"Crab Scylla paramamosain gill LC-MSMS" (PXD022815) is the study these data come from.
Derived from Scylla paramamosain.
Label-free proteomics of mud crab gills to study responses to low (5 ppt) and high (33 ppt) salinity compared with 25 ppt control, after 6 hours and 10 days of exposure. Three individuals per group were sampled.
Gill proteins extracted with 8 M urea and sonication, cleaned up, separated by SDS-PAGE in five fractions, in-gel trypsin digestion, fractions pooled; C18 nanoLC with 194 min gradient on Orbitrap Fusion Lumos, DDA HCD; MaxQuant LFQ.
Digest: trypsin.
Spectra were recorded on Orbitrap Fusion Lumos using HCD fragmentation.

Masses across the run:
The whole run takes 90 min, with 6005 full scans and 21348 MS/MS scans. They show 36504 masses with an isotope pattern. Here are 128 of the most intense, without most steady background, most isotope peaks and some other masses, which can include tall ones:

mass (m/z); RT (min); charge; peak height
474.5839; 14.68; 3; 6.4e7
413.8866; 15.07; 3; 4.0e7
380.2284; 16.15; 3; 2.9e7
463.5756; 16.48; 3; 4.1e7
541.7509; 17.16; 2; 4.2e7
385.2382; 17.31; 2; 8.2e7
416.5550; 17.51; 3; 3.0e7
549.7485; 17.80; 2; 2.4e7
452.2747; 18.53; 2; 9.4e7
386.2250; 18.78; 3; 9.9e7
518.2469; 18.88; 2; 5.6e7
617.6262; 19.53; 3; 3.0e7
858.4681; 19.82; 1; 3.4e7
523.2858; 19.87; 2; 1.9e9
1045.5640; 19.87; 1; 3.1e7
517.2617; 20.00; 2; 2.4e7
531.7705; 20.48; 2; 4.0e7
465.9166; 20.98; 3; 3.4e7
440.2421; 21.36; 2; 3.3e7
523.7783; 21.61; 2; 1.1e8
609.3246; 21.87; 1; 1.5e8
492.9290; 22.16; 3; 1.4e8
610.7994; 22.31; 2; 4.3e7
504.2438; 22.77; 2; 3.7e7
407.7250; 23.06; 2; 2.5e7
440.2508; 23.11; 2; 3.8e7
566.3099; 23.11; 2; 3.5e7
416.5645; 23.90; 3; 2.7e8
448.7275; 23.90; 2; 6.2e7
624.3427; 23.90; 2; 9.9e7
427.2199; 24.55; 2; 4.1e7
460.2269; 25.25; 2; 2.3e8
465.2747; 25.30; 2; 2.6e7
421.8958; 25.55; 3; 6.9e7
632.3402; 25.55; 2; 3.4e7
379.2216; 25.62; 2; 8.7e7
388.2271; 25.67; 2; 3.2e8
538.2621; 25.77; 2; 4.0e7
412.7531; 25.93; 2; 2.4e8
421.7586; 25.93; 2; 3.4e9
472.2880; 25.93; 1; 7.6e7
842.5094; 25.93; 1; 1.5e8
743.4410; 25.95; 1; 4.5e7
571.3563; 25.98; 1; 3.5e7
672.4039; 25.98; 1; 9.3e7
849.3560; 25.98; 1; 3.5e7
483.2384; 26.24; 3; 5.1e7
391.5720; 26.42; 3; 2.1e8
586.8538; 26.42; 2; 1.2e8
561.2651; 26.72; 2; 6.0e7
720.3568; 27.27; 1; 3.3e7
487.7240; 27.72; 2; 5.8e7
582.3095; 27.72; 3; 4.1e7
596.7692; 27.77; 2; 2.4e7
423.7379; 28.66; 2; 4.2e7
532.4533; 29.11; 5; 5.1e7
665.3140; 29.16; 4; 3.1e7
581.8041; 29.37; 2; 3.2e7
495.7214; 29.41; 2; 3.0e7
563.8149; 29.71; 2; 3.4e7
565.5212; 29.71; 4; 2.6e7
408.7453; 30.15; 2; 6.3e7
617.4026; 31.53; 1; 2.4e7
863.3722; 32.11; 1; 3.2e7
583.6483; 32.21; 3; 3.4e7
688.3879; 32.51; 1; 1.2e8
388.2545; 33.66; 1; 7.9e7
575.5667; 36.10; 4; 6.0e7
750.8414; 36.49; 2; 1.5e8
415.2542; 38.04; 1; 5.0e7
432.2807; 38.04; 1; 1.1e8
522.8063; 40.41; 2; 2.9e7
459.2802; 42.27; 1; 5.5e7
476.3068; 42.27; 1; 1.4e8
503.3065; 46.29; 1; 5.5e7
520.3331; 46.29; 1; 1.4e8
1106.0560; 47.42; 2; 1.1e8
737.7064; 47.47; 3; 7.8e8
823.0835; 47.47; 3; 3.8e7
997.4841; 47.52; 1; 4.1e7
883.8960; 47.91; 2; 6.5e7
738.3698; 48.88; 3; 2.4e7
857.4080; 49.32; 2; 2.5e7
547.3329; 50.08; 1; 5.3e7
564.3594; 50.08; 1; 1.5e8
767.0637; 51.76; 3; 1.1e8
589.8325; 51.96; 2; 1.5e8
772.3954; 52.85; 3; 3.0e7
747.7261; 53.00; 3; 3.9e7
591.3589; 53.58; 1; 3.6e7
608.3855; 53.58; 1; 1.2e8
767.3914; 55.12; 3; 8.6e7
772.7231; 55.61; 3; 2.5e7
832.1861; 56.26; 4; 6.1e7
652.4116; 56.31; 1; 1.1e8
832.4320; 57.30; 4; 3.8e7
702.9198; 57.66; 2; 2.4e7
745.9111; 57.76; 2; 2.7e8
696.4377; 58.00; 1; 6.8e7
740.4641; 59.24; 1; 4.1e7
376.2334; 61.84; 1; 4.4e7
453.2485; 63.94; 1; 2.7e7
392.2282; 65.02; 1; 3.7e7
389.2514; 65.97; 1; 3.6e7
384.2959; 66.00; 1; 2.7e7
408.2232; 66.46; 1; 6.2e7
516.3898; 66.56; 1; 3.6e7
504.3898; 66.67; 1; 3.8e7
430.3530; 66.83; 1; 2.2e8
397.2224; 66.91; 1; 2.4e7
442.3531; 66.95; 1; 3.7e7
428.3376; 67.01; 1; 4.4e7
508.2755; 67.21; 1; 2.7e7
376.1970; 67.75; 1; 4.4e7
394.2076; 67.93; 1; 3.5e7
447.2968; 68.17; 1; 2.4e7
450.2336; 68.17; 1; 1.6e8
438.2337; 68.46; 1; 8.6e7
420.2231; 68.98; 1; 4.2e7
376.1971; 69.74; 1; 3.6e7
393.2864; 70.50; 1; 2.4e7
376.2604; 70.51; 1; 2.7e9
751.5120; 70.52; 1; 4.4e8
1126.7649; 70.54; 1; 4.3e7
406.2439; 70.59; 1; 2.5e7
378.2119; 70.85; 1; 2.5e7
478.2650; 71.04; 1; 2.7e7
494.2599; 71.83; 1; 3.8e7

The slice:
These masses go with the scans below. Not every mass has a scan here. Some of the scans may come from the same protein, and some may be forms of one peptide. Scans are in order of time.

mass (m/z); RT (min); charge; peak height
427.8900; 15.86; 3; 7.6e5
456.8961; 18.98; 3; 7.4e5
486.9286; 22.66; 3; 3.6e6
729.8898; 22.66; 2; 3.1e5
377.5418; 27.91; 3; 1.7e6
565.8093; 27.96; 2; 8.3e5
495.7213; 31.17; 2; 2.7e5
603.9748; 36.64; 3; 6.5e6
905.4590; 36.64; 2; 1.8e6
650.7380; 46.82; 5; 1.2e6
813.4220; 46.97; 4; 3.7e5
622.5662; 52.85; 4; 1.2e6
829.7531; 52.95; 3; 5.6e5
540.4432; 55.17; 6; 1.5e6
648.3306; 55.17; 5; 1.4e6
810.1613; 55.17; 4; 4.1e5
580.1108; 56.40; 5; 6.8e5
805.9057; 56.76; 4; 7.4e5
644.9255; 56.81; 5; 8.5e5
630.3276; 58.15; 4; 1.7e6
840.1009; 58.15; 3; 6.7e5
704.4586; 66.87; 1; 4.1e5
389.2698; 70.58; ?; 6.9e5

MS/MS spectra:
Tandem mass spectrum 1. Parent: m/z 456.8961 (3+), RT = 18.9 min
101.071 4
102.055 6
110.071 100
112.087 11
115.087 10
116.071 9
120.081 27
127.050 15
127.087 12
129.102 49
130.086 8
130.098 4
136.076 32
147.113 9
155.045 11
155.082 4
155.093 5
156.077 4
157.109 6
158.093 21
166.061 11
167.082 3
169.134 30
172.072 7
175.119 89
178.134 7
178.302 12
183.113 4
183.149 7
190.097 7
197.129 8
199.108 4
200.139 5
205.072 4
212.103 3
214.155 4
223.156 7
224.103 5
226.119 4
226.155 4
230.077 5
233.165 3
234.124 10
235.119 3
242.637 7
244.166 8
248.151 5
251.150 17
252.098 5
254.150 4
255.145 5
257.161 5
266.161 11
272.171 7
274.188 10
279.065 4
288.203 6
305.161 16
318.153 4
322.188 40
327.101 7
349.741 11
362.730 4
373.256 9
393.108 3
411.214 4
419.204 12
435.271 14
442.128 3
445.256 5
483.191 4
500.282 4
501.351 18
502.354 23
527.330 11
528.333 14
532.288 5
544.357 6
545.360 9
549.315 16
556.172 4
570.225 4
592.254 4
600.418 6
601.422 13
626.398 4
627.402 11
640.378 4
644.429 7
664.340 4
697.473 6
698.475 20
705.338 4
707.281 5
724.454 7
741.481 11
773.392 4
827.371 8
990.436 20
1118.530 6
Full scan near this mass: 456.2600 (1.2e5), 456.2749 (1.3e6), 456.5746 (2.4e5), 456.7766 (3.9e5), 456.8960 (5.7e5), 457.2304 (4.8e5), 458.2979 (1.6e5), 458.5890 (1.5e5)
Identified fragments: imm(H) (110.071), imm(R-17) (112.087), imm(F) (120.081), imm(Y) (136.076), y1-18 (157.109), y1-17 (158.093), y1 (175.119), a2 (223.156), b2 (251.150), y2-17 (305.161), y2 (322.188), M[+31.9898]DN internal (393.108), y9^3 (419.204), y3 (435.271), YM[+31.9898]D internal (442.128), y4-17 (532.288), y4 (549.315), YM[+31.9898]DN internal (556.172), KYM[+31.9898]D internal (570.225), HKYM[+31.9898] internal (592.254), y5 (664.340), b5 (705.338), y6 (827.371), y7 (990.436), y8 (1118.530)
Possible peptides:
- LHKYM[+31.9898]DNIFR - 0.90

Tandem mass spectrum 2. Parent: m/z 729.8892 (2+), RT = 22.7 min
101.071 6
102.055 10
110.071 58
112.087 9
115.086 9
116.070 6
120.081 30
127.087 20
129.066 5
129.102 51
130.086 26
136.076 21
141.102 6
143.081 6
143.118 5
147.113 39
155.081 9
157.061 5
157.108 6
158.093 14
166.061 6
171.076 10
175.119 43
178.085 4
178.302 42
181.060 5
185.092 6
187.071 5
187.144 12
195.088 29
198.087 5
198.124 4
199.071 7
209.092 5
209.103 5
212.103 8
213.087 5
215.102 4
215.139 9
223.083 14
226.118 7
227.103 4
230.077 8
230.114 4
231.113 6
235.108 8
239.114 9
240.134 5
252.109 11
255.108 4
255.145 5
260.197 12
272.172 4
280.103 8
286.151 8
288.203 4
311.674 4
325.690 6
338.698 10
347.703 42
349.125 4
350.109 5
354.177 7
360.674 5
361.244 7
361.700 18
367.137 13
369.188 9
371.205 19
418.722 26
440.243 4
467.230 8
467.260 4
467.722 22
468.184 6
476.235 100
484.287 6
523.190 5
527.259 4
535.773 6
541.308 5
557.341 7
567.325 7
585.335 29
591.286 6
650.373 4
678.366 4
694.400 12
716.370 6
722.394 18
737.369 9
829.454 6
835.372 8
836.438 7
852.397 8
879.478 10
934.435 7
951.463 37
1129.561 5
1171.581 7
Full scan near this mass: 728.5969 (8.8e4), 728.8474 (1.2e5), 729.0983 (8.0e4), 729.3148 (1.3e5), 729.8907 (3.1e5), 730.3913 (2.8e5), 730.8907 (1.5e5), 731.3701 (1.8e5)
Identified fragments: imm(H) (110.071), imm(R-17) (112.087), imm(F) (120.081), y1-18 (129.102), y1-17 (130.086), y1 (147.113), LT-28 internal (187.144), b2 (215.102), LT internal (215.139), ND internal (230.077), TH internal (239.114), HN internal (252.109), y2 (260.197), b3-17 (354.177), y3 (361.244), b6^2 (361.700), HND internal (367.137), b3 (371.205), b7^2 (418.722), b8-18^2 (467.230), b4-17 (467.260), b8-17^2 (467.722), THND internal (468.184), b8^2 (476.235), b4 (484.287), a5 (557.341), b5-18 (567.325), b5 (585.335), b10-18^2 (591.286), a6 (694.400), b6 (722.394), b7 (836.438), b8-17 (934.435), b8 (951.463)
Possible peptides:
- VDRLTHNDFTLK - 0.99

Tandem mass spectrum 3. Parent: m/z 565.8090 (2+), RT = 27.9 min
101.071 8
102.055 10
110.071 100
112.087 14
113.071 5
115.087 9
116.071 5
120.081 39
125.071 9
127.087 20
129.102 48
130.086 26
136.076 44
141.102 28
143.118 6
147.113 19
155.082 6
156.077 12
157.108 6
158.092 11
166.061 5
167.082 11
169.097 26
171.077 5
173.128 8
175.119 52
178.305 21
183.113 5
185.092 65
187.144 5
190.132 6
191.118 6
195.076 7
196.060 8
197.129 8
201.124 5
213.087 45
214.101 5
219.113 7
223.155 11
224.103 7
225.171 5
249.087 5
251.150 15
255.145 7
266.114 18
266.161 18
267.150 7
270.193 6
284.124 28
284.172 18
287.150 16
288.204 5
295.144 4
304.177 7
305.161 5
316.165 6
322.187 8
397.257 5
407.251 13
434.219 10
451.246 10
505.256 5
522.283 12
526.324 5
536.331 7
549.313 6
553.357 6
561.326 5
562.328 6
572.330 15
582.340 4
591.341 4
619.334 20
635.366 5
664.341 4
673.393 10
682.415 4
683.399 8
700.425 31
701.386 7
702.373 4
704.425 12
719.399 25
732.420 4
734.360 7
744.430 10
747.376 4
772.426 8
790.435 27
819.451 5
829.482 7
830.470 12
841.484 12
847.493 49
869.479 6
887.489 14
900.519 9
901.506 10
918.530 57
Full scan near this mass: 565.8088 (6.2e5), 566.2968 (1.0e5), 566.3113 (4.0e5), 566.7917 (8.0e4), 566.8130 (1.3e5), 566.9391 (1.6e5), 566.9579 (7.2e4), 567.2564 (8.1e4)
Identified fragments: imm(H) (110.071), imm(R-17) (112.087), imm(F) (120.081), y1-18 (129.102), y1-17 (130.086), PA-28 internal (141.102), y1 (147.113), PA internal (169.097), a2 (185.092), AF-28 internal (191.118), b2-18 (195.076), b2 (213.087), AF internal (219.113), LH-28 internal (223.155), LH internal (251.150), b3-18 (266.114), y2-18 (266.161), FF-28 internal (267.150), RL internal (270.193), b3 (284.124), y2 (284.172), FF internal (295.144), FR internal (304.177), PAF internal (316.165), y3 (397.257), RLH internal (407.251), FFR internal (451.246), AFFR internal (522.283), y4-17 (536.331), y4 (553.357), PAFFR internal (619.334), y5-17 (683.399), y5 (700.425), PAFFRL internal (732.420), b6 (734.360), y6-17 (830.470), y6 (847.493), y7-17 (901.506), y7 (918.530)
Possible peptides:
- DPAFFRLHK - 0.99

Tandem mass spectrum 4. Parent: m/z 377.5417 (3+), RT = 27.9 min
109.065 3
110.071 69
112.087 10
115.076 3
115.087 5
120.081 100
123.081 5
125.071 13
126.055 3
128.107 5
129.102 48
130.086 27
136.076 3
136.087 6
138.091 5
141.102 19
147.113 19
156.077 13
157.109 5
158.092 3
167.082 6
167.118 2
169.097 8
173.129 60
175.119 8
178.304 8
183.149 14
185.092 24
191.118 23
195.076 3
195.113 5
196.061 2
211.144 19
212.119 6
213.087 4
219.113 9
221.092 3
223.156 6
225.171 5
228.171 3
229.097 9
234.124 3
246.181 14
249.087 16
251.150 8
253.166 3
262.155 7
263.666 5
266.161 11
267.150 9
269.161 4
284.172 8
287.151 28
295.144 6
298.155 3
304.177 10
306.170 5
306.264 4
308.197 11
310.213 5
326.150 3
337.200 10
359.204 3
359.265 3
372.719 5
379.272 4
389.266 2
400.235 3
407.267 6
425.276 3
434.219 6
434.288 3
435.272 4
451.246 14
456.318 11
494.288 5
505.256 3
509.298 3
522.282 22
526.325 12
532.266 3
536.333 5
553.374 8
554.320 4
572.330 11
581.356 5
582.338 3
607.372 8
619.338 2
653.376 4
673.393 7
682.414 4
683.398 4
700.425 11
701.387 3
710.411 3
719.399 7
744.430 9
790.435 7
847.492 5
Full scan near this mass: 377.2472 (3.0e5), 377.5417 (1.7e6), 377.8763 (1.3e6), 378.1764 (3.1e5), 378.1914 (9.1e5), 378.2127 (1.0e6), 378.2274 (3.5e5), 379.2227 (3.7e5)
Same neutral mass as scan 3, at another charge and at about the same time. The peaks in common include that scan's b2, y1, y2, y5 and y6.
Identified fragments: imm(H) (110.071), imm(R-17) (112.087), imm(F) (120.081), y1-18 (129.102), y1-17 (130.086), y1 (147.113), a2 (185.092), b2-18 (195.076), b2 (213.087), y2-18 (266.161), y2 (284.172), FFR internal (451.246), AFFR internal (522.282), y4-17 (536.333), FRLH internal (554.320), PAFFR internal (619.338), y5-17 (683.398), y5 (700.425), y6 (847.492)
Possible peptides:
- DPAFFRLHK - 0.98

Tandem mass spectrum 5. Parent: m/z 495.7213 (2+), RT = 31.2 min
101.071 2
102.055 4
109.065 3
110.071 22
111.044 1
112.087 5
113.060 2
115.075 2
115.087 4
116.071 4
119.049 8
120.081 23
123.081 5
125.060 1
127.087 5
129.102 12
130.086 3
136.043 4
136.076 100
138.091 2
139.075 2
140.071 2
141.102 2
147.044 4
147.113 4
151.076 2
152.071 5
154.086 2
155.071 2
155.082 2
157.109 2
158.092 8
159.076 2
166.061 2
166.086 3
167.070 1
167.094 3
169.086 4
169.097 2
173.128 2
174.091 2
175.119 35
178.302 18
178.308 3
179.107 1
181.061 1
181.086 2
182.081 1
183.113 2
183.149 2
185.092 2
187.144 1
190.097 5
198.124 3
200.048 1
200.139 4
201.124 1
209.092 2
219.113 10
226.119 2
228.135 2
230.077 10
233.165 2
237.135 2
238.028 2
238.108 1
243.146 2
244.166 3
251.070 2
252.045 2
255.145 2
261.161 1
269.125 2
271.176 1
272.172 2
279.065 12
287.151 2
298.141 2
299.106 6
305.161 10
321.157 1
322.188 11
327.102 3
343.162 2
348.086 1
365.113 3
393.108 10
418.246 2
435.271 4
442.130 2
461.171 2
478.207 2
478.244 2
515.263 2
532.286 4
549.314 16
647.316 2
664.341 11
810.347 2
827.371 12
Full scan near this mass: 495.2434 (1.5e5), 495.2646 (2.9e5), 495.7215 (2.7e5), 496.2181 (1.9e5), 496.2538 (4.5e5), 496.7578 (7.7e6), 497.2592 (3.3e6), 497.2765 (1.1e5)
Relative to scan 1, this peptide measures about 378.24 Da lighter. Recurring here: scan 1's y1, y2, y3, y4, y5 and y6. Moved by the same mass: scan 1's b5 to 327.102 (b2 here).
Identified fragments: imm(R-17) (112.087), imm(F) (120.081), imm(Y) (136.076), y1-18 (157.109), y1-17 (158.092), y1 (175.119), NI-28 internal (200.139), NI internal (228.135), DN internal (230.077), IF-28 internal (233.165), M[+31.9898]D-28 internal (251.070), IF internal (261.161), M[+31.9898]D internal (279.065), a2 (299.106), y2-17 (305.161), y2 (322.188), b2 (327.102), DNI internal (343.162), M[+31.9898]DN internal (393.108), y3-17 (418.246), y3 (435.271), b3 (442.130), y4-17 (532.286), y4 (549.314), y5-17 (647.316), y5 (664.341), y6-17 (810.347), y6 (827.371)
Possible peptides:
- YM[+31.9898]DNIFR - 0.90

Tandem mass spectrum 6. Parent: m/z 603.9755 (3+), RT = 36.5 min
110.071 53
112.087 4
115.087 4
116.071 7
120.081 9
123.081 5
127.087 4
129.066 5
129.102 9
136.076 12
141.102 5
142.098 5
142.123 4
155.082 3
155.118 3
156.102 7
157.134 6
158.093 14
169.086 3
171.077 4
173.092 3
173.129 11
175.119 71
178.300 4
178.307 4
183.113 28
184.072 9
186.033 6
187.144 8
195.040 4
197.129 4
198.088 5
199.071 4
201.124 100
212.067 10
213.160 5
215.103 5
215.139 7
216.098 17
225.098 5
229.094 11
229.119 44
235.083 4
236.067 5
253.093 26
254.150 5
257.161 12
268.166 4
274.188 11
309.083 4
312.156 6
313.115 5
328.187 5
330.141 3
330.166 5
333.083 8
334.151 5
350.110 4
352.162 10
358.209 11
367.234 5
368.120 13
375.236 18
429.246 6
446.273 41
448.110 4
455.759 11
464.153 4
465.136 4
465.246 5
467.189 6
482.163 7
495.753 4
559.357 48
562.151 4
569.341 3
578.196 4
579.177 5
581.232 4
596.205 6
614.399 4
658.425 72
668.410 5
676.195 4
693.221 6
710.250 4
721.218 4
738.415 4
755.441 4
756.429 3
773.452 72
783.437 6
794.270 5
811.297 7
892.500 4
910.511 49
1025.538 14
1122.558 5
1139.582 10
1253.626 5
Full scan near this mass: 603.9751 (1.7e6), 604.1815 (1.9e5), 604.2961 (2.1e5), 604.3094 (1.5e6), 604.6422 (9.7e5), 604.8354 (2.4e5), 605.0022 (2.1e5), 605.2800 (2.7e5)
Identified fragments: imm(H) (110.071), imm(R-17) (112.087), AT-18 internal (155.082), y1-17 (158.093), AT internal (173.092), y1 (175.119), IT-28 internal (187.144), IT-18 internal (197.129), TN-18 internal (198.088), a2 (201.124), VL internal (213.160), DV internal (215.103), IT internal (215.139), TN internal (216.098), DH-28 internal (225.098), NN internal (229.094), b2 (229.119), DH internal (253.093), y2-17 (257.161), y2 (274.188), DIT-18 internal (312.156), DVL internal (328.187), TNN internal (330.141), DIT internal (330.166), HDV internal (352.162), y3-17 (358.209), DHD internal (368.120), y3 (375.236), y4-17 (429.246), y4 (446.273), y8^2 (455.759), HDVL internal (465.246), DHDV internal (467.189), NDHD internal (482.163), y5 (559.357), y6 (658.425), y7-18 (755.441), y7-17 (756.429), y7 (773.452), y8-18 (892.500), y8 (910.511), y9 (1025.538), y10-17 (1122.558), y10 (1139.582), y11 (1253.626)
Possible peptides:
- IDITNNNDHDVLATVR - 0.98

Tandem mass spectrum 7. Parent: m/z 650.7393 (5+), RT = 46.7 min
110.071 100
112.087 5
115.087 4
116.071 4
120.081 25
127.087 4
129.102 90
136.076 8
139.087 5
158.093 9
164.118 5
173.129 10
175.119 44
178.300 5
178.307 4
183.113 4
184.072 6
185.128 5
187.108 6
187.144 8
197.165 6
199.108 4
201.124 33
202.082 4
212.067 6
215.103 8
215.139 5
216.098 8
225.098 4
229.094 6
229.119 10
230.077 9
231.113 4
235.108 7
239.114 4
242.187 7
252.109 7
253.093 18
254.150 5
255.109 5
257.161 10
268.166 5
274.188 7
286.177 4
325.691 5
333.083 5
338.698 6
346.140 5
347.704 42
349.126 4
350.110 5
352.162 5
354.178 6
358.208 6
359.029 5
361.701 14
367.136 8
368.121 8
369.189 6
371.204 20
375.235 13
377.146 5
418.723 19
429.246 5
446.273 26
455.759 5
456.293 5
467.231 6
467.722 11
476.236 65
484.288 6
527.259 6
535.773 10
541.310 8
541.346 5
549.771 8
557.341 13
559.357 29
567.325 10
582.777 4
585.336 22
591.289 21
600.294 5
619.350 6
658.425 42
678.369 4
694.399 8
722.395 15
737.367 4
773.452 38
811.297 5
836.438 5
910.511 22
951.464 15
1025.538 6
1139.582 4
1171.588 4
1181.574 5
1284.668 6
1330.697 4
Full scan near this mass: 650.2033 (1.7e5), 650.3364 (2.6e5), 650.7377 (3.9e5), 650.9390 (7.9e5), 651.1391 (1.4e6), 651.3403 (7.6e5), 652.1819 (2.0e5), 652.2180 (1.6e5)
Compared with scan 6, this peptide measures about 1439.76 Da heavier. Recurring here: scan 6's y4, y5, y6, y7, y8, y8^2, y9 and y10.
Identified fragments: imm(H) (110.071), imm(R-17) (112.087), imm(F) (120.081), y1-17 (158.093), TV-28 internal (173.129), y1 (175.119), TV-18 internal (183.113), LA internal (185.128), a2 (187.108), LT-28 internal (187.144), TV internal (201.124), ND-28 internal (202.082), b2 (215.103), LT internal (215.139), TN internal (216.098), DH-28 internal (225.098), NN internal (229.094), ID internal (229.119), ND internal (230.077), TH internal (239.114), LK internal (242.187), HN internal (252.109), DH internal (253.093), y2-17 (257.161), LAT-18 internal (268.166), y2 (274.188), LAT internal (286.177), HDV internal (352.162), b3-17 (354.178), y3-17 (358.208), b6^2 (361.701), HND internal (367.136), DHD internal (368.121), b3 (371.204), y3 (375.235), NDF internal (377.146), b7^2 (418.723), y4-17 (429.246), y4 (446.273), y8^2 (455.759), a4 (456.293), b8-18^2 (467.231), b8-17^2 (467.722), b8^2 (476.236), b4 (484.288), y5-18 (541.346), b9^2 (549.771), a5 (557.341), y5 (559.357), b5-18 (567.325), b5 (585.336), b10-18^2 (591.289), b10^2 (600.294), y6 (658.425), a6 (694.399), b6 (722.395), y7 (773.452), b7 (836.438), y8 (910.511), b8 (951.464), y9 (1025.538), y10 (1139.582), b10-18 (1181.574)
Possible peptides:
- VDRLTHNDFTLKIDITNNNDHDVLATVR - 0.99

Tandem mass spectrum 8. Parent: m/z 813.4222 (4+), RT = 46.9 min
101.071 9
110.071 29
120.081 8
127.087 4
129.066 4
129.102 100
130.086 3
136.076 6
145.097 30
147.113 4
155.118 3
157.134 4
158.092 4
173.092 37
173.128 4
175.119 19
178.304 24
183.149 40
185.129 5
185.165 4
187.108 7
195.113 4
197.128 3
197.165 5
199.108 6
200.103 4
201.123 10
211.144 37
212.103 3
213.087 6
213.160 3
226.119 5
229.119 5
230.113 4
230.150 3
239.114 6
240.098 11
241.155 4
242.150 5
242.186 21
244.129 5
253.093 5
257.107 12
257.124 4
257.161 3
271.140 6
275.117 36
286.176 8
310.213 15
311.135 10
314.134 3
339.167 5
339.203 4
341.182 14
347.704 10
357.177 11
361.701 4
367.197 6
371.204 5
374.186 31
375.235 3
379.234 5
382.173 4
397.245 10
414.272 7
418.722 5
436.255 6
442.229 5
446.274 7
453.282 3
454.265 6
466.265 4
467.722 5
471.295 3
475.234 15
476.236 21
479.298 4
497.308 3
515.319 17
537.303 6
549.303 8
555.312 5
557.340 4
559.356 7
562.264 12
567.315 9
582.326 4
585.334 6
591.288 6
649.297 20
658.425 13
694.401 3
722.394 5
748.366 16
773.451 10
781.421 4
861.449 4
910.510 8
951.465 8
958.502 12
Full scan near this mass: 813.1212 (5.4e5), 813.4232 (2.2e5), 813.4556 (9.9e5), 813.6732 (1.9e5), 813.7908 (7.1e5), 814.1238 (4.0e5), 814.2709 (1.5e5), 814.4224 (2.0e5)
Identified fragments: imm(H) (110.071), imm(F) (120.081), y1-17 (158.092), y1 (175.119), a2 (187.108), y2-17 (257.161), b6^2 (361.701), b3 (371.204), y3 (375.235), b7^2 (418.722), y4 (446.274), b8-17^2 (467.722), b8^2 (476.236), a5 (557.340), y5 (559.356), b5 (585.334), b10-18^2 (591.288), y6 (658.425), a6 (694.401), b6 (722.394), y7 (773.451), y8 (910.510), b8 (951.465)
Possible peptides:
- VDRLTHNDFTLKIDITNNNDHDVLATVR as its M+1 isotope - 0.90

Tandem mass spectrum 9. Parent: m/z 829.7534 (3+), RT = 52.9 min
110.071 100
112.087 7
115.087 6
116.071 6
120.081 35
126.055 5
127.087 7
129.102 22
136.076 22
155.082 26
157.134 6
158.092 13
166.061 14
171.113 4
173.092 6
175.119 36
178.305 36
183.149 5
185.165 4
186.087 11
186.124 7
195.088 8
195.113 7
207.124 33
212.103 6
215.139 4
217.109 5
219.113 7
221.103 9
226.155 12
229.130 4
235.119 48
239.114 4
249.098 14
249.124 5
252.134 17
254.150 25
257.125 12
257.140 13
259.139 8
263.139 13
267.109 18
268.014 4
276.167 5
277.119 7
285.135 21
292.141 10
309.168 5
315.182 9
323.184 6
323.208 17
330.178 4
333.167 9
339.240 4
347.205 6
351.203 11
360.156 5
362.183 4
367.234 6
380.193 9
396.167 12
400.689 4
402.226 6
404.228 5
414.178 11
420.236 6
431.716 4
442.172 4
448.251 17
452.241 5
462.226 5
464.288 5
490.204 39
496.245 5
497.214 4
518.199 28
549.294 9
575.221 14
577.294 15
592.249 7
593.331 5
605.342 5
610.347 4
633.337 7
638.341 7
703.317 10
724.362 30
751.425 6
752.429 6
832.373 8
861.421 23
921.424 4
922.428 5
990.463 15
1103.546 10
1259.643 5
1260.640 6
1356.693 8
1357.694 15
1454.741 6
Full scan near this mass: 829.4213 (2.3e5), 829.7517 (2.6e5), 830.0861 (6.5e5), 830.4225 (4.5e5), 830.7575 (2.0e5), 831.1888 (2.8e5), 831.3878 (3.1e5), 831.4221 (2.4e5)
Identified fragments: imm(H) (110.071), imm(R-17) (112.087), imm(F) (120.081), y1-17 (158.092), y1 (175.119), PPG internal (252.134), PGV internal (254.150), y2-17 (259.139), y2 (276.167), PHG internal (292.141), HGK internal (323.184), y3-17 (330.178), y3 (347.205), PPGV internal (351.203), LEH-18 internal (362.183), PGVL internal (367.234), LEH internal (380.193), EHF-18 internal (396.167), GKFA internal (404.228), EHF internal (414.178), PHGK internal (420.236), y4 (448.251), PPGVL internal (464.288), a5 (490.204), b5 (518.199), b6 (575.221), y5 (577.294), PPGVLE internal (593.331), PGVLEH internal (633.337), PHGKFA internal (638.341), b7 (703.317), y6 (724.362), b8-18 (832.373), y7 (861.421), b9 (921.424), b9 M+1 (922.428), y8 (990.463), y9 (1103.546), y11 (1259.643), y11 M+1 (1260.640), y12 (1356.693)
Possible peptides:
- [-17.0265]-QGDPHGKFALPPGVLEHFETATR - 0.99

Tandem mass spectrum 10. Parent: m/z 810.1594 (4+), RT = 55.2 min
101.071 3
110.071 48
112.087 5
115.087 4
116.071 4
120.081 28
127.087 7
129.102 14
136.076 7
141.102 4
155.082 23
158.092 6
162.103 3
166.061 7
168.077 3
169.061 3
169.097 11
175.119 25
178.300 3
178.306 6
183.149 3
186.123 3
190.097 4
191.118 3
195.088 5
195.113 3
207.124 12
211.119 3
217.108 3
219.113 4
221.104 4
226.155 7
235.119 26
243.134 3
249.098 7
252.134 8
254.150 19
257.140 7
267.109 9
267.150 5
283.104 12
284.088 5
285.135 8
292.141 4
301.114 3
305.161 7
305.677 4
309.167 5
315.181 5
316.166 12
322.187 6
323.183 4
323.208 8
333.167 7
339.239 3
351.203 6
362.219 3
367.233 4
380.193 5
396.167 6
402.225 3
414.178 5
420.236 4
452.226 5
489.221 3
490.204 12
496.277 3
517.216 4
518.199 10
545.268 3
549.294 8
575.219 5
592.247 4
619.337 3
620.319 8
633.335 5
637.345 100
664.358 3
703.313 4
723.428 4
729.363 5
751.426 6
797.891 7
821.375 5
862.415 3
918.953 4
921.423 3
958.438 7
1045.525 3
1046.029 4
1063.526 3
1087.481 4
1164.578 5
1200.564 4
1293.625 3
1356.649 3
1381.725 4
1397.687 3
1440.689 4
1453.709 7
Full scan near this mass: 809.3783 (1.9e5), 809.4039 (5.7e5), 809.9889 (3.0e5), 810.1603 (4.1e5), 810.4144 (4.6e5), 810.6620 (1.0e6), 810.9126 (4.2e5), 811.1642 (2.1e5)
Identified fragments: a1 (101.071), imm(H) (110.071), imm(R-17) (112.087), imm(F) (120.081), PG-28 internal (127.087), PA-28 internal (141.102), PG internal (155.082), a2 (158.092), b2-18 (168.077), b2-17 (169.061), PA internal (169.097), y1 (175.119), GK internal (186.123), FA-28 internal (191.118), HG internal (195.088), PP internal (195.113), PH-28 internal (207.124), FA internal (219.113), PH internal (235.119), LE internal (243.134), EH-18 internal (249.098), PPG internal (252.134), PGV internal (254.150), HF-28 internal (257.140), EH internal (267.109), b3-18 (283.104), b3-17 (284.088), HF internal (285.135), PHG internal (292.141), b3 (301.114), y2-17 (305.161), PAF internal (316.166), y2 (322.187), HGK internal (323.183), PPGV internal (351.203), PGVL internal (367.233), LEH internal (380.193), EHF-18 internal (396.167), EHF internal (414.178), PHGK internal (420.236), y3-17 (452.226), PGVLE internal (496.277), b5-18 (517.216), b5-17 (518.199), b6-17 (575.219), b6 (592.247), y5-17 (620.319), PGVLEH internal (633.335), y5 (637.345), b7-17 (703.313), y12^2 (729.363), y13^2 (797.891), y14^2 (862.415), y15^2 (918.953), b9-17 (921.423), y18^2 (1045.525), y18^2 M+1 (1046.029), y9-17 (1063.526), y10-17 (1164.578), y11-17 (1293.625), y12-17 (1440.689)
Possible peptides:
- QGDPHGKFALPPGVLEHFETATRDPAFFR - 0.90

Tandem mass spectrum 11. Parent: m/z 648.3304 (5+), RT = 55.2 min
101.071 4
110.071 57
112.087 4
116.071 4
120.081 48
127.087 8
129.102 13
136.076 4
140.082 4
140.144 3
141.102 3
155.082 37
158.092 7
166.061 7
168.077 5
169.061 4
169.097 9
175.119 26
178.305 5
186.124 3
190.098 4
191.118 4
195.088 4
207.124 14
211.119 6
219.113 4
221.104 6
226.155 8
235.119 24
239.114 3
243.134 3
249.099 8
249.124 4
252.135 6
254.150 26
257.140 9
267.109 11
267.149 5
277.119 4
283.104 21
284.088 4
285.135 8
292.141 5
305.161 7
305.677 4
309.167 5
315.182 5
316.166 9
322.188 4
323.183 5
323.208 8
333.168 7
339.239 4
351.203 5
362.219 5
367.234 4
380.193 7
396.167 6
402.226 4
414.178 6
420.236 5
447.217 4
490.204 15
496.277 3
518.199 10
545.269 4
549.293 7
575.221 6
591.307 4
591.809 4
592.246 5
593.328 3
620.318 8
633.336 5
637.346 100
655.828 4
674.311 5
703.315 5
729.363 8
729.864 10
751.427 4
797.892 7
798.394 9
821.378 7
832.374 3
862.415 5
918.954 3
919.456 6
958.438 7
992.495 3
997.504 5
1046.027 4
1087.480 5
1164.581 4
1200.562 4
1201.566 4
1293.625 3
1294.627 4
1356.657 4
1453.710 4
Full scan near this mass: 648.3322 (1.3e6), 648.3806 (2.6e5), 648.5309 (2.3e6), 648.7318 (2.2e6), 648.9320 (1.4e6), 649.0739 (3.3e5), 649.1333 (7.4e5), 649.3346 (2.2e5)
Same neutral mass as scan 10, in a different charge state and at about the same time. Shared peaks include scan 10's b6, y1, y2, y5, y12^2, y13^2, y14^2 and y15^2.
Identified fragments: a1 (101.071), imm(H) (110.071), imm(R-17) (112.087), imm(F) (120.081), PG-28 internal (127.087), PA-28 internal (141.102), PG internal (155.082), a2 (158.092), b2-18 (168.077), b2-17 (169.061), PA internal (169.097), y1 (175.119), GK internal (186.124), FA-28 internal (191.118), HG internal (195.088), PH-28 internal (207.124), FA internal (219.113), PH internal (235.119), EH-28 internal (239.114), LE internal (243.134), EH-18 internal (249.099), FE-28 internal (249.124), PPG internal (252.135), PGV internal (254.150), HF-28 internal (257.140), EH internal (267.109), FE internal (277.119), b3-18 (283.104), b3-17 (284.088), HF internal (285.135), PHG internal (292.141), y2-17 (305.161), PAF internal (316.166), y2 (322.188), HGK internal (323.183), PPGV internal (351.203), PGVL internal (367.234), LEH internal (380.193), EHF-18 internal (396.167), EHF internal (414.178), PHGK internal (420.236), PGVLE internal (496.277), b5-17 (518.199), b6-17 (575.221), y10^2 (591.307), y10^2 M+1 (591.809), b6 (592.246), PPGVLE internal (593.328), y5-17 (620.318), PGVLEH internal (633.336), y5 (637.346), y11^2 (655.828), b7-17 (703.315), y12^2 (729.363), y12^2 M+1 (729.864), y13^2 (797.892), y13^2 M+1 (798.394), y14^2 (862.415), y15^2 (918.954), y15^2 M+1 (919.456), y8-17 (992.495), y10-17 (1164.581), y11-17 (1293.625), y11-17 M+1 (1294.627)
Possible peptides:
- QGDPHGKFALPPGVLEHFETATRDPAFFR - 0.90

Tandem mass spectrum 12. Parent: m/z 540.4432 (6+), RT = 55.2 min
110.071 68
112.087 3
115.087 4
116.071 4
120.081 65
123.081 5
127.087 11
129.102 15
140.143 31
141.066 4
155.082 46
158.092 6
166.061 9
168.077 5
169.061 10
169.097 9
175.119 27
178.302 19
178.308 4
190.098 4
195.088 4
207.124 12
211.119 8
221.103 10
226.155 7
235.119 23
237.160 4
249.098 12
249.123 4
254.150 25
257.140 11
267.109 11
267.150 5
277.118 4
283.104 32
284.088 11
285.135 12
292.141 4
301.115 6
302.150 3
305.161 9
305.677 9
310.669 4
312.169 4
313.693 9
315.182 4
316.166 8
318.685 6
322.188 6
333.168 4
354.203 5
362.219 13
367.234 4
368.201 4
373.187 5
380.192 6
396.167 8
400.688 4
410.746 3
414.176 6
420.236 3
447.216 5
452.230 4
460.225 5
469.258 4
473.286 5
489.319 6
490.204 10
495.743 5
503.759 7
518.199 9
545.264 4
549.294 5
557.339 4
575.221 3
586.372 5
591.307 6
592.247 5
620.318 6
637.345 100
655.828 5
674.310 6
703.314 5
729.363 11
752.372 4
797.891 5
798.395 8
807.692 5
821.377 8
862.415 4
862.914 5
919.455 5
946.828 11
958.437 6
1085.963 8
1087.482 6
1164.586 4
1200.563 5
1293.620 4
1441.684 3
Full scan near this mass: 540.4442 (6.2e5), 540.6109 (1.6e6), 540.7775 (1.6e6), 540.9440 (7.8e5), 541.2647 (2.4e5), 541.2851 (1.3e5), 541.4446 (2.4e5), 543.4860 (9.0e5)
The same neutral mass as scan 11, at another charge and at about the same time. The peaks in common include that scan's y1, y2, y5, y10^2, y11^2, y12^2, y13^2 and y14^2.
Identified fragments: imm(H) (110.071), imm(R-17) (112.087), imm(F) (120.081), PG-28 internal (127.087), PG internal (155.082), a2 (158.092), b2-18 (168.077), b2-17 (169.061), PA internal (169.097), y1 (175.119), HG internal (195.088), PH-28 internal (207.124), PH internal (235.119), EH-18 internal (249.098), FE-28 internal (249.123), PGV internal (254.150), HF-28 internal (257.140), EH internal (267.109), FE internal (277.118), b3-18 (283.104), b3-17 (284.088), HF internal (285.135), PHG internal (292.141), b3 (301.115), y2-17 (305.161), PAF internal (316.166), y2 (322.188), PGVL internal (367.234), LEH internal (380.192), EHF-18 internal (396.167), EHF internal (414.176), PHGK internal (420.236), y3-17 (452.230), y3 (469.258), b5-17 (518.199), b6-17 (575.221), y10^2 (591.307), b6 (592.247), y5-17 (620.318), y5 (637.345), y11^2 (655.828), b7-17 (703.314), y12^2 (729.363), y6 (752.372), y13^2 (797.891), y13^2 M+1 (798.395), y14^2 (862.415), y14^2 M+1 (862.914), y10-17 (1164.586), y11-17 (1293.620)
Possible peptides:
- QGDPHGKFALPPGVLEHFETATRDPAFFR - 0.90

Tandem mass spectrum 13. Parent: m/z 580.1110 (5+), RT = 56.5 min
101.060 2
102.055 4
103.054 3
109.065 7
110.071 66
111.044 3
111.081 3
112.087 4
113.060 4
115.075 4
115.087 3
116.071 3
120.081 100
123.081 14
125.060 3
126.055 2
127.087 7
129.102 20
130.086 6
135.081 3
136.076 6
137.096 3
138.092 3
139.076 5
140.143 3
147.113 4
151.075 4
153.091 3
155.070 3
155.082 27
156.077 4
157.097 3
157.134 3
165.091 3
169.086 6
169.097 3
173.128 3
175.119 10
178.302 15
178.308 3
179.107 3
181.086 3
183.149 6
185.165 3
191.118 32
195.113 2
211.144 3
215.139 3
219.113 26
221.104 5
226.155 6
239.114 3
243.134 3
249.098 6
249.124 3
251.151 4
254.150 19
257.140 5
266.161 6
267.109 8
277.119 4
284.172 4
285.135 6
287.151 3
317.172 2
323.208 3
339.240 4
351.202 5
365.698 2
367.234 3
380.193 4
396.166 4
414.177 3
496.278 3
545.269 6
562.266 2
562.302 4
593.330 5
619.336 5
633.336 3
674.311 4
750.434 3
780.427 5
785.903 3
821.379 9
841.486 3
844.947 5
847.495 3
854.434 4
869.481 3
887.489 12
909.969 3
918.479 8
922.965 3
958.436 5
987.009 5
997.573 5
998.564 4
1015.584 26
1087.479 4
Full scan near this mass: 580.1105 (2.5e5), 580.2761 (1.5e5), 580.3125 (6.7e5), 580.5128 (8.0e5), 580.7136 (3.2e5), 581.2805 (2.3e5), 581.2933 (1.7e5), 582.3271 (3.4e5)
Relative to scan 3, this peptide measures about 1765.92 Da heavier. Recurring here: scan 3's y1, y2 and y6.
Identified fragments: imm(E) (102.055), imm(H) (110.071), imm(R-17) (112.087), imm(F) (120.081), PG-28 internal (127.087), y1-18 (129.102), y1-17 (130.086), y1 (147.113), PG internal (155.082), GV internal (157.097), PA internal (169.097), LP-28 internal (183.149), a2 (191.118), PP internal (195.113), LP internal (211.144), LE-28 internal (215.139), b2 (219.113), EH-28 internal (239.114), LE internal (243.134), EH-18 internal (249.098), FE-28 internal (249.124), LH internal (251.151), PGV internal (254.150), HF-28 internal (257.140), y2-18 (266.161), EH internal (267.109), FE internal (277.119), y2 (284.172), HF internal (285.135), PPGV internal (351.202), PGVL internal (367.234), LEH internal (380.193), EHF-18 internal (396.166), EHF internal (414.177), PGVLE internal (496.278), PPGVLE internal (593.330), PAFFR internal (619.336), PGVLEH internal (633.336), y13^2 (780.427), y14^2 (844.947), y6 (847.495), y15-17^2 (909.969), y15^2 (918.479), y16^2 (987.009), y8-17 (998.564), y8 (1015.584)
Possible peptides:
- FALPPGVLEHFETATRDPAFFRLHK - 0.90

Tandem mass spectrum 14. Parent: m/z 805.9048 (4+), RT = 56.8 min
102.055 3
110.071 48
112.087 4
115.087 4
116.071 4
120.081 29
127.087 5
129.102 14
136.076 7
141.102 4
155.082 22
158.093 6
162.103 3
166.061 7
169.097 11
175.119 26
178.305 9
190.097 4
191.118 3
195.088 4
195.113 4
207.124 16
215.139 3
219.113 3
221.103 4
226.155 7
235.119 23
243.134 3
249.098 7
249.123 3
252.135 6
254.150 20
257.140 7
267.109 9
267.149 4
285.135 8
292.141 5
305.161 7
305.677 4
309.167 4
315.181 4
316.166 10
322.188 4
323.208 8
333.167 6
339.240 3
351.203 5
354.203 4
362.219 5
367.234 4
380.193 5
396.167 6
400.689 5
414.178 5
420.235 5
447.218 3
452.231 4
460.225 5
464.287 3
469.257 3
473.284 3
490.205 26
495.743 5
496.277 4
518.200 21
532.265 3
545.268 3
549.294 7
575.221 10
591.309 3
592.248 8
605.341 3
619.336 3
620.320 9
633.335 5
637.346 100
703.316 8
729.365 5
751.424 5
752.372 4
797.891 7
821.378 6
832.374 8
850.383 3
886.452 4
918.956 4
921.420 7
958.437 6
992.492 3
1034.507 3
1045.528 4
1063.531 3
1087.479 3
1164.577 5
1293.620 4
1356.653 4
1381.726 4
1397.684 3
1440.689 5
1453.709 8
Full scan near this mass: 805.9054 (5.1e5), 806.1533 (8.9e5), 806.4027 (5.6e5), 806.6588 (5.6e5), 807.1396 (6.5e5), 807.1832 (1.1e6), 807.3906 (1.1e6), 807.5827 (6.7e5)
Relative to scan 10, this peptide measures about 17.02 Da lighter. Shared peaks include scan 10's y1, y2, y5, y12^2, y13^2, y15^2 and y18^2. Moved by the same mass: scan 10's b6 to 575.221.
Identified fragments: imm(E) (102.055), imm(H) (110.071), imm(R-17) (112.087), imm(F) (120.081), PG-28 internal (127.087), PA-28 internal (141.102), PG internal (155.082), y1-17 (158.093), PA internal (169.097), y1 (175.119), FA-28 internal (191.118), HG internal (195.088), PP internal (195.113), PH-28 internal (207.124), LE-28 internal (215.139), FA internal (219.113), PH internal (235.119), LE internal (243.134), EH-18 internal (249.098), PPG internal (252.135), PGV internal (254.150), HF-28 internal (257.140), EH internal (267.109), HF internal (285.135), PHG internal (292.141), y2-17 (305.161), PAF internal (316.166), y2 (322.188), PPGV internal (351.203), PGVL internal (367.234), LEH internal (380.193), EHF-18 internal (396.167), EHF internal (414.178), PHGK internal (420.235), y3-17 (452.231), PPGVL internal (464.287), y3 (469.257), a5 (490.205), PGVLE internal (496.277), b5 (518.200), y13^3 (532.265), b6 (575.221), y10^2 (591.309), y5-17 (620.320), PGVLEH internal (633.335), y5 (637.346), b7 (703.316), y12^2 (729.365), y6 (752.372), y13^2 (797.891), b8-18 (832.374), b8 (850.383), y15^2 (918.956), b9 (921.420), y8-17 (992.492), b10 (1034.507), y18^2 (1045.528), y9-17 (1063.531), y10-17 (1164.577), y11-17 (1293.620), y12-17 (1440.689)
Possible peptides:
- [-17.0265]-QGDPHGKFALPPGVLEHFETATRDPAFFR - 0.99

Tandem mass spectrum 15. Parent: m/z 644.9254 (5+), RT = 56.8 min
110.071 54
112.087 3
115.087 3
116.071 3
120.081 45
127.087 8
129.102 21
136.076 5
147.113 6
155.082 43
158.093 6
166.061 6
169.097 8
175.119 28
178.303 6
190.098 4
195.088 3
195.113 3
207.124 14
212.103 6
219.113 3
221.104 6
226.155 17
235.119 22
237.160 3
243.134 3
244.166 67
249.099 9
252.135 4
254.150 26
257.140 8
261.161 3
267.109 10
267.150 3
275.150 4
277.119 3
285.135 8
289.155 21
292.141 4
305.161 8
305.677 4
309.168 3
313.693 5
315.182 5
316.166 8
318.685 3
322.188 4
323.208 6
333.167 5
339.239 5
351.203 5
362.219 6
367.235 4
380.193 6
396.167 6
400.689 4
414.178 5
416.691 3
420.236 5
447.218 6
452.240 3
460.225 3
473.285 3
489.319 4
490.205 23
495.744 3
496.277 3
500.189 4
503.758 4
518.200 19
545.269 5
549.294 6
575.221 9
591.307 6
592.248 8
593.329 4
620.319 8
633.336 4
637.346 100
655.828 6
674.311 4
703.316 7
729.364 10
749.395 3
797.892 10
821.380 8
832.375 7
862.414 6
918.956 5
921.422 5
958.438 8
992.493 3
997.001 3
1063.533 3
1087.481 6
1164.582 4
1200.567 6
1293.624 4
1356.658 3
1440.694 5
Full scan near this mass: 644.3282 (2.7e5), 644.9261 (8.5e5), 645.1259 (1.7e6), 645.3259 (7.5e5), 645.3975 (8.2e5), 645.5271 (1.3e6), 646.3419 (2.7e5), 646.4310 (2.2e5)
Same neutral mass as scan 14, at another charge and at about the same time. Recurring here: scan 14's b9, y1, y2, y5, y10^2, y12^2, y13^2 and y15^2.
Identified fragments: imm(H) (110.071), imm(R-17) (112.087), imm(F) (120.081), y1-17 (158.093), y1 (175.119), PPG internal (252.135), PGV internal (254.150), PHG internal (292.141), y2-17 (305.161), PAF internal (316.166), y2 (322.188), PPGV internal (351.203), PGVL internal (367.235), LEH internal (380.193), EHF-18 internal (396.167), EHF internal (414.178), b8-18^2 (416.691), PHGK internal (420.236), a5 (490.205), PGVLE internal (496.277), b5-18 (500.189), b5 (518.200), b6 (575.221), y10^2 (591.307), PPGVLE internal (593.329), y5-17 (620.319), PGVLEH internal (633.336), y5 (637.346), y11^2 (655.828), b7 (703.316), y12^2 (729.364), b15^2 (749.395), y13^2 (797.892), b8-18 (832.375), y14^2 (862.414), y15^2 (918.956), b9 (921.422), y8-17 (992.493), y17^2 (997.001), y9-17 (1063.533), y10-17 (1164.582), y11-17 (1293.624), y12-17 (1440.694)
Possible peptides:
- [-17.0265]-QGDPHGKFALPPGVLEHFETATRDPAFFR - 0.99

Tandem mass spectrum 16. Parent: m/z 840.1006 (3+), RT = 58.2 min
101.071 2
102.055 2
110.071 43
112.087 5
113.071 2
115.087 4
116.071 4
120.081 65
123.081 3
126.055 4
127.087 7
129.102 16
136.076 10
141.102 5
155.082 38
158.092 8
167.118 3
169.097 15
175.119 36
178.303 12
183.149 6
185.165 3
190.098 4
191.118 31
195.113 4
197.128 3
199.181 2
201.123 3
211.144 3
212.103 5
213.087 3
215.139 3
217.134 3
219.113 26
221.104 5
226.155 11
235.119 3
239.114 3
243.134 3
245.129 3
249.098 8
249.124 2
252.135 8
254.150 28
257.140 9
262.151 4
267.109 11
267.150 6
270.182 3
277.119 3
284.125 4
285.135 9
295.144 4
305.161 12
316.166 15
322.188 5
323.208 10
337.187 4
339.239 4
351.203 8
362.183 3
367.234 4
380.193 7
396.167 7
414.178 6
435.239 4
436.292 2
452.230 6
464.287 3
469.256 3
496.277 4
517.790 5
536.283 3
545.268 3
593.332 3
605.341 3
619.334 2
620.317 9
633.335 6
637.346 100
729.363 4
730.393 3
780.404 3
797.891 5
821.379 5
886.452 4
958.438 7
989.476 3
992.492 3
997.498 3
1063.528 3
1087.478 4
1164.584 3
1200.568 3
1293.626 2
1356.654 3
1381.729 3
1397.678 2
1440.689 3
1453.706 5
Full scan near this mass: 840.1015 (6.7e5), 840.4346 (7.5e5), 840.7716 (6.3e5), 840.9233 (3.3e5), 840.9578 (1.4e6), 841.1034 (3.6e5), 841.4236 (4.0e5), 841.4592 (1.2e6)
Relative to scan 13, this peptide measures about 378.24 Da lighter. The peaks in common include that scan's b2. Shifted by that mass, divided by the ion's charge: scan 13's y6 to 469.256 (y3 here), y8 to 637.346 (y5 here), y15^2 to 729.363 (y12^2 here), y16^2 to 797.891 (y13^2 here).
Identified fragments: imm(E) (102.055), imm(H) (110.071), imm(R-17) (112.087), imm(F) (120.081), PG-28 internal (127.087), PA-28 internal (141.102), PG internal (155.082), y1-17 (158.092), PP-28 internal (167.118), PA internal (169.097), y1 (175.119), LP-28 internal (183.149), a2 (191.118), PP internal (195.113), LP internal (211.144), DP internal (213.087), LE-28 internal (215.139), b2 (219.113), EH-28 internal (239.114), LE internal (243.134), EH-18 internal (249.098), FE-28 internal (249.124), PPG internal (252.135), PGV internal (254.150), HF-28 internal (257.140), EH internal (267.109), FF-28 internal (267.150), GVL internal (270.182), FE internal (277.119), DPA internal (284.125), HF internal (285.135), FF internal (295.144), y2-17 (305.161), PAF internal (316.166), y2 (322.188), PPGV internal (351.203), LEH-18 internal (362.183), PGVL internal (367.234), LEH internal (380.193), EHF-18 internal (396.167), EHF internal (414.178), y3-17 (452.230), PPGVL internal (464.287), y3 (469.256), PGVLE internal (496.277), PPGVLE internal (593.332), y5-17 (620.317), PGVLEH internal (633.335), y5 (637.346), y12^2 (729.363), y13^2 (797.891), y8-17 (992.492), y9-17 (1063.528), y10-17 (1164.584), y11-17 (1293.626), y12-17 (1440.689)
Possible peptides:
- FALPPGVLEHFETATRDPAFFR - 0.90

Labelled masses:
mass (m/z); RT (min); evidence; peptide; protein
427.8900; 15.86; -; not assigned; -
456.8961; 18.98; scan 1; LHKYM[+31.9898]DNIFR; Hemocyanin subunit 1 (A0A0U1ZVT9)
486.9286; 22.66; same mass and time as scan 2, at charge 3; VDRLTHNDFTLK; Hemocyanin subunit 1 (A0A0U1ZVT9)
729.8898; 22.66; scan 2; VDRLTHNDFTLK; Hemocyanin subunit 1 (A0A0U1ZVT9)
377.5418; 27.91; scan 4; DPAFFRLHK; Hemocyanin subunit 1 (A0A0U1ZVT9)
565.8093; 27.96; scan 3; DPAFFRLHK; Hemocyanin subunit 1 (A0A0U1ZVT9)
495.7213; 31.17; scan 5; YM[+31.9898]DNIFR; Hemocyanin subunit 1 (A0A0U1ZVT9)
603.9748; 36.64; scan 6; IDITNNNDHDVLATVR; Hemocyanin subunit 1 (A0A0U1ZVT9)
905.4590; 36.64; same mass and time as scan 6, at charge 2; IDITNNNDHDVLATVR; Hemocyanin subunit 1 (A0A0U1ZVT9)
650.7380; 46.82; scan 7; VDRLTHNDFTLKIDITNNNDHDVLATVR; Hemocyanin subunit 1 (A0A0U1ZVT9)
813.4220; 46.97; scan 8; VDRLTHNDFTLKIDITNNNDHDVLATVR as its M+1 isotope; Hemocyanin subunit 1 (A0A0U1ZVT9)
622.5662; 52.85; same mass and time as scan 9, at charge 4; [-17.0265]-QGDPHGKFALPPGVLEHFETATR; Hemocyanin subunit 1 (A0A0U1ZVT9)
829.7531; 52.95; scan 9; [-17.0265]-QGDPHGKFALPPGVLEHFETATR; Hemocyanin subunit 1 (A0A0U1ZVT9)
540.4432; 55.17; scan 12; QGDPHGKFALPPGVLEHFETATRDPAFFR; Hemocyanin subunit 1 (A0A0U1ZVT9)
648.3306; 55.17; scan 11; QGDPHGKFALPPGVLEHFETATRDPAFFR; Hemocyanin subunit 1 (A0A0U1ZVT9)
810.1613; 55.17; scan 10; QGDPHGKFALPPGVLEHFETATRDPAFFR; Hemocyanin subunit 1 (A0A0U1ZVT9)
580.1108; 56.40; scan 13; FALPPGVLEHFETATRDPAFFRLHK; Hemocyanin subunit 1 (A0A0U1ZVT9)
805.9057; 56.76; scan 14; [-17.0265]-QGDPHGKFALPPGVLEHFETATRDPAFFR; Hemocyanin subunit 1 (A0A0U1ZVT9)
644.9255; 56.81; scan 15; [-17.0265]-QGDPHGKFALPPGVLEHFETATRDPAFFR; Hemocyanin subunit 1 (A0A0U1ZVT9)
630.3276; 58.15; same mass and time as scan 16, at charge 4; FALPPGVLEHFETATRDPAFFR; Hemocyanin subunit 1 (A0A0U1ZVT9)
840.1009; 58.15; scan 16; FALPPGVLEHFETATRDPAFFR; Hemocyanin subunit 1 (A0A0U1ZVT9)
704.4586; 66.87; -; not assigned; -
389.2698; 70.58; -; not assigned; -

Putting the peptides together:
- Scans 1, 2, 3, 4, 5, 6, 7, 8, 9, 10, 11, 12, 13, 14, 15 and 16: 10 peptides of Hemocyanin subunit 1 (A0A0U1ZVT9). These scans cover residues 377-415 and 475-502 of its 676 residues.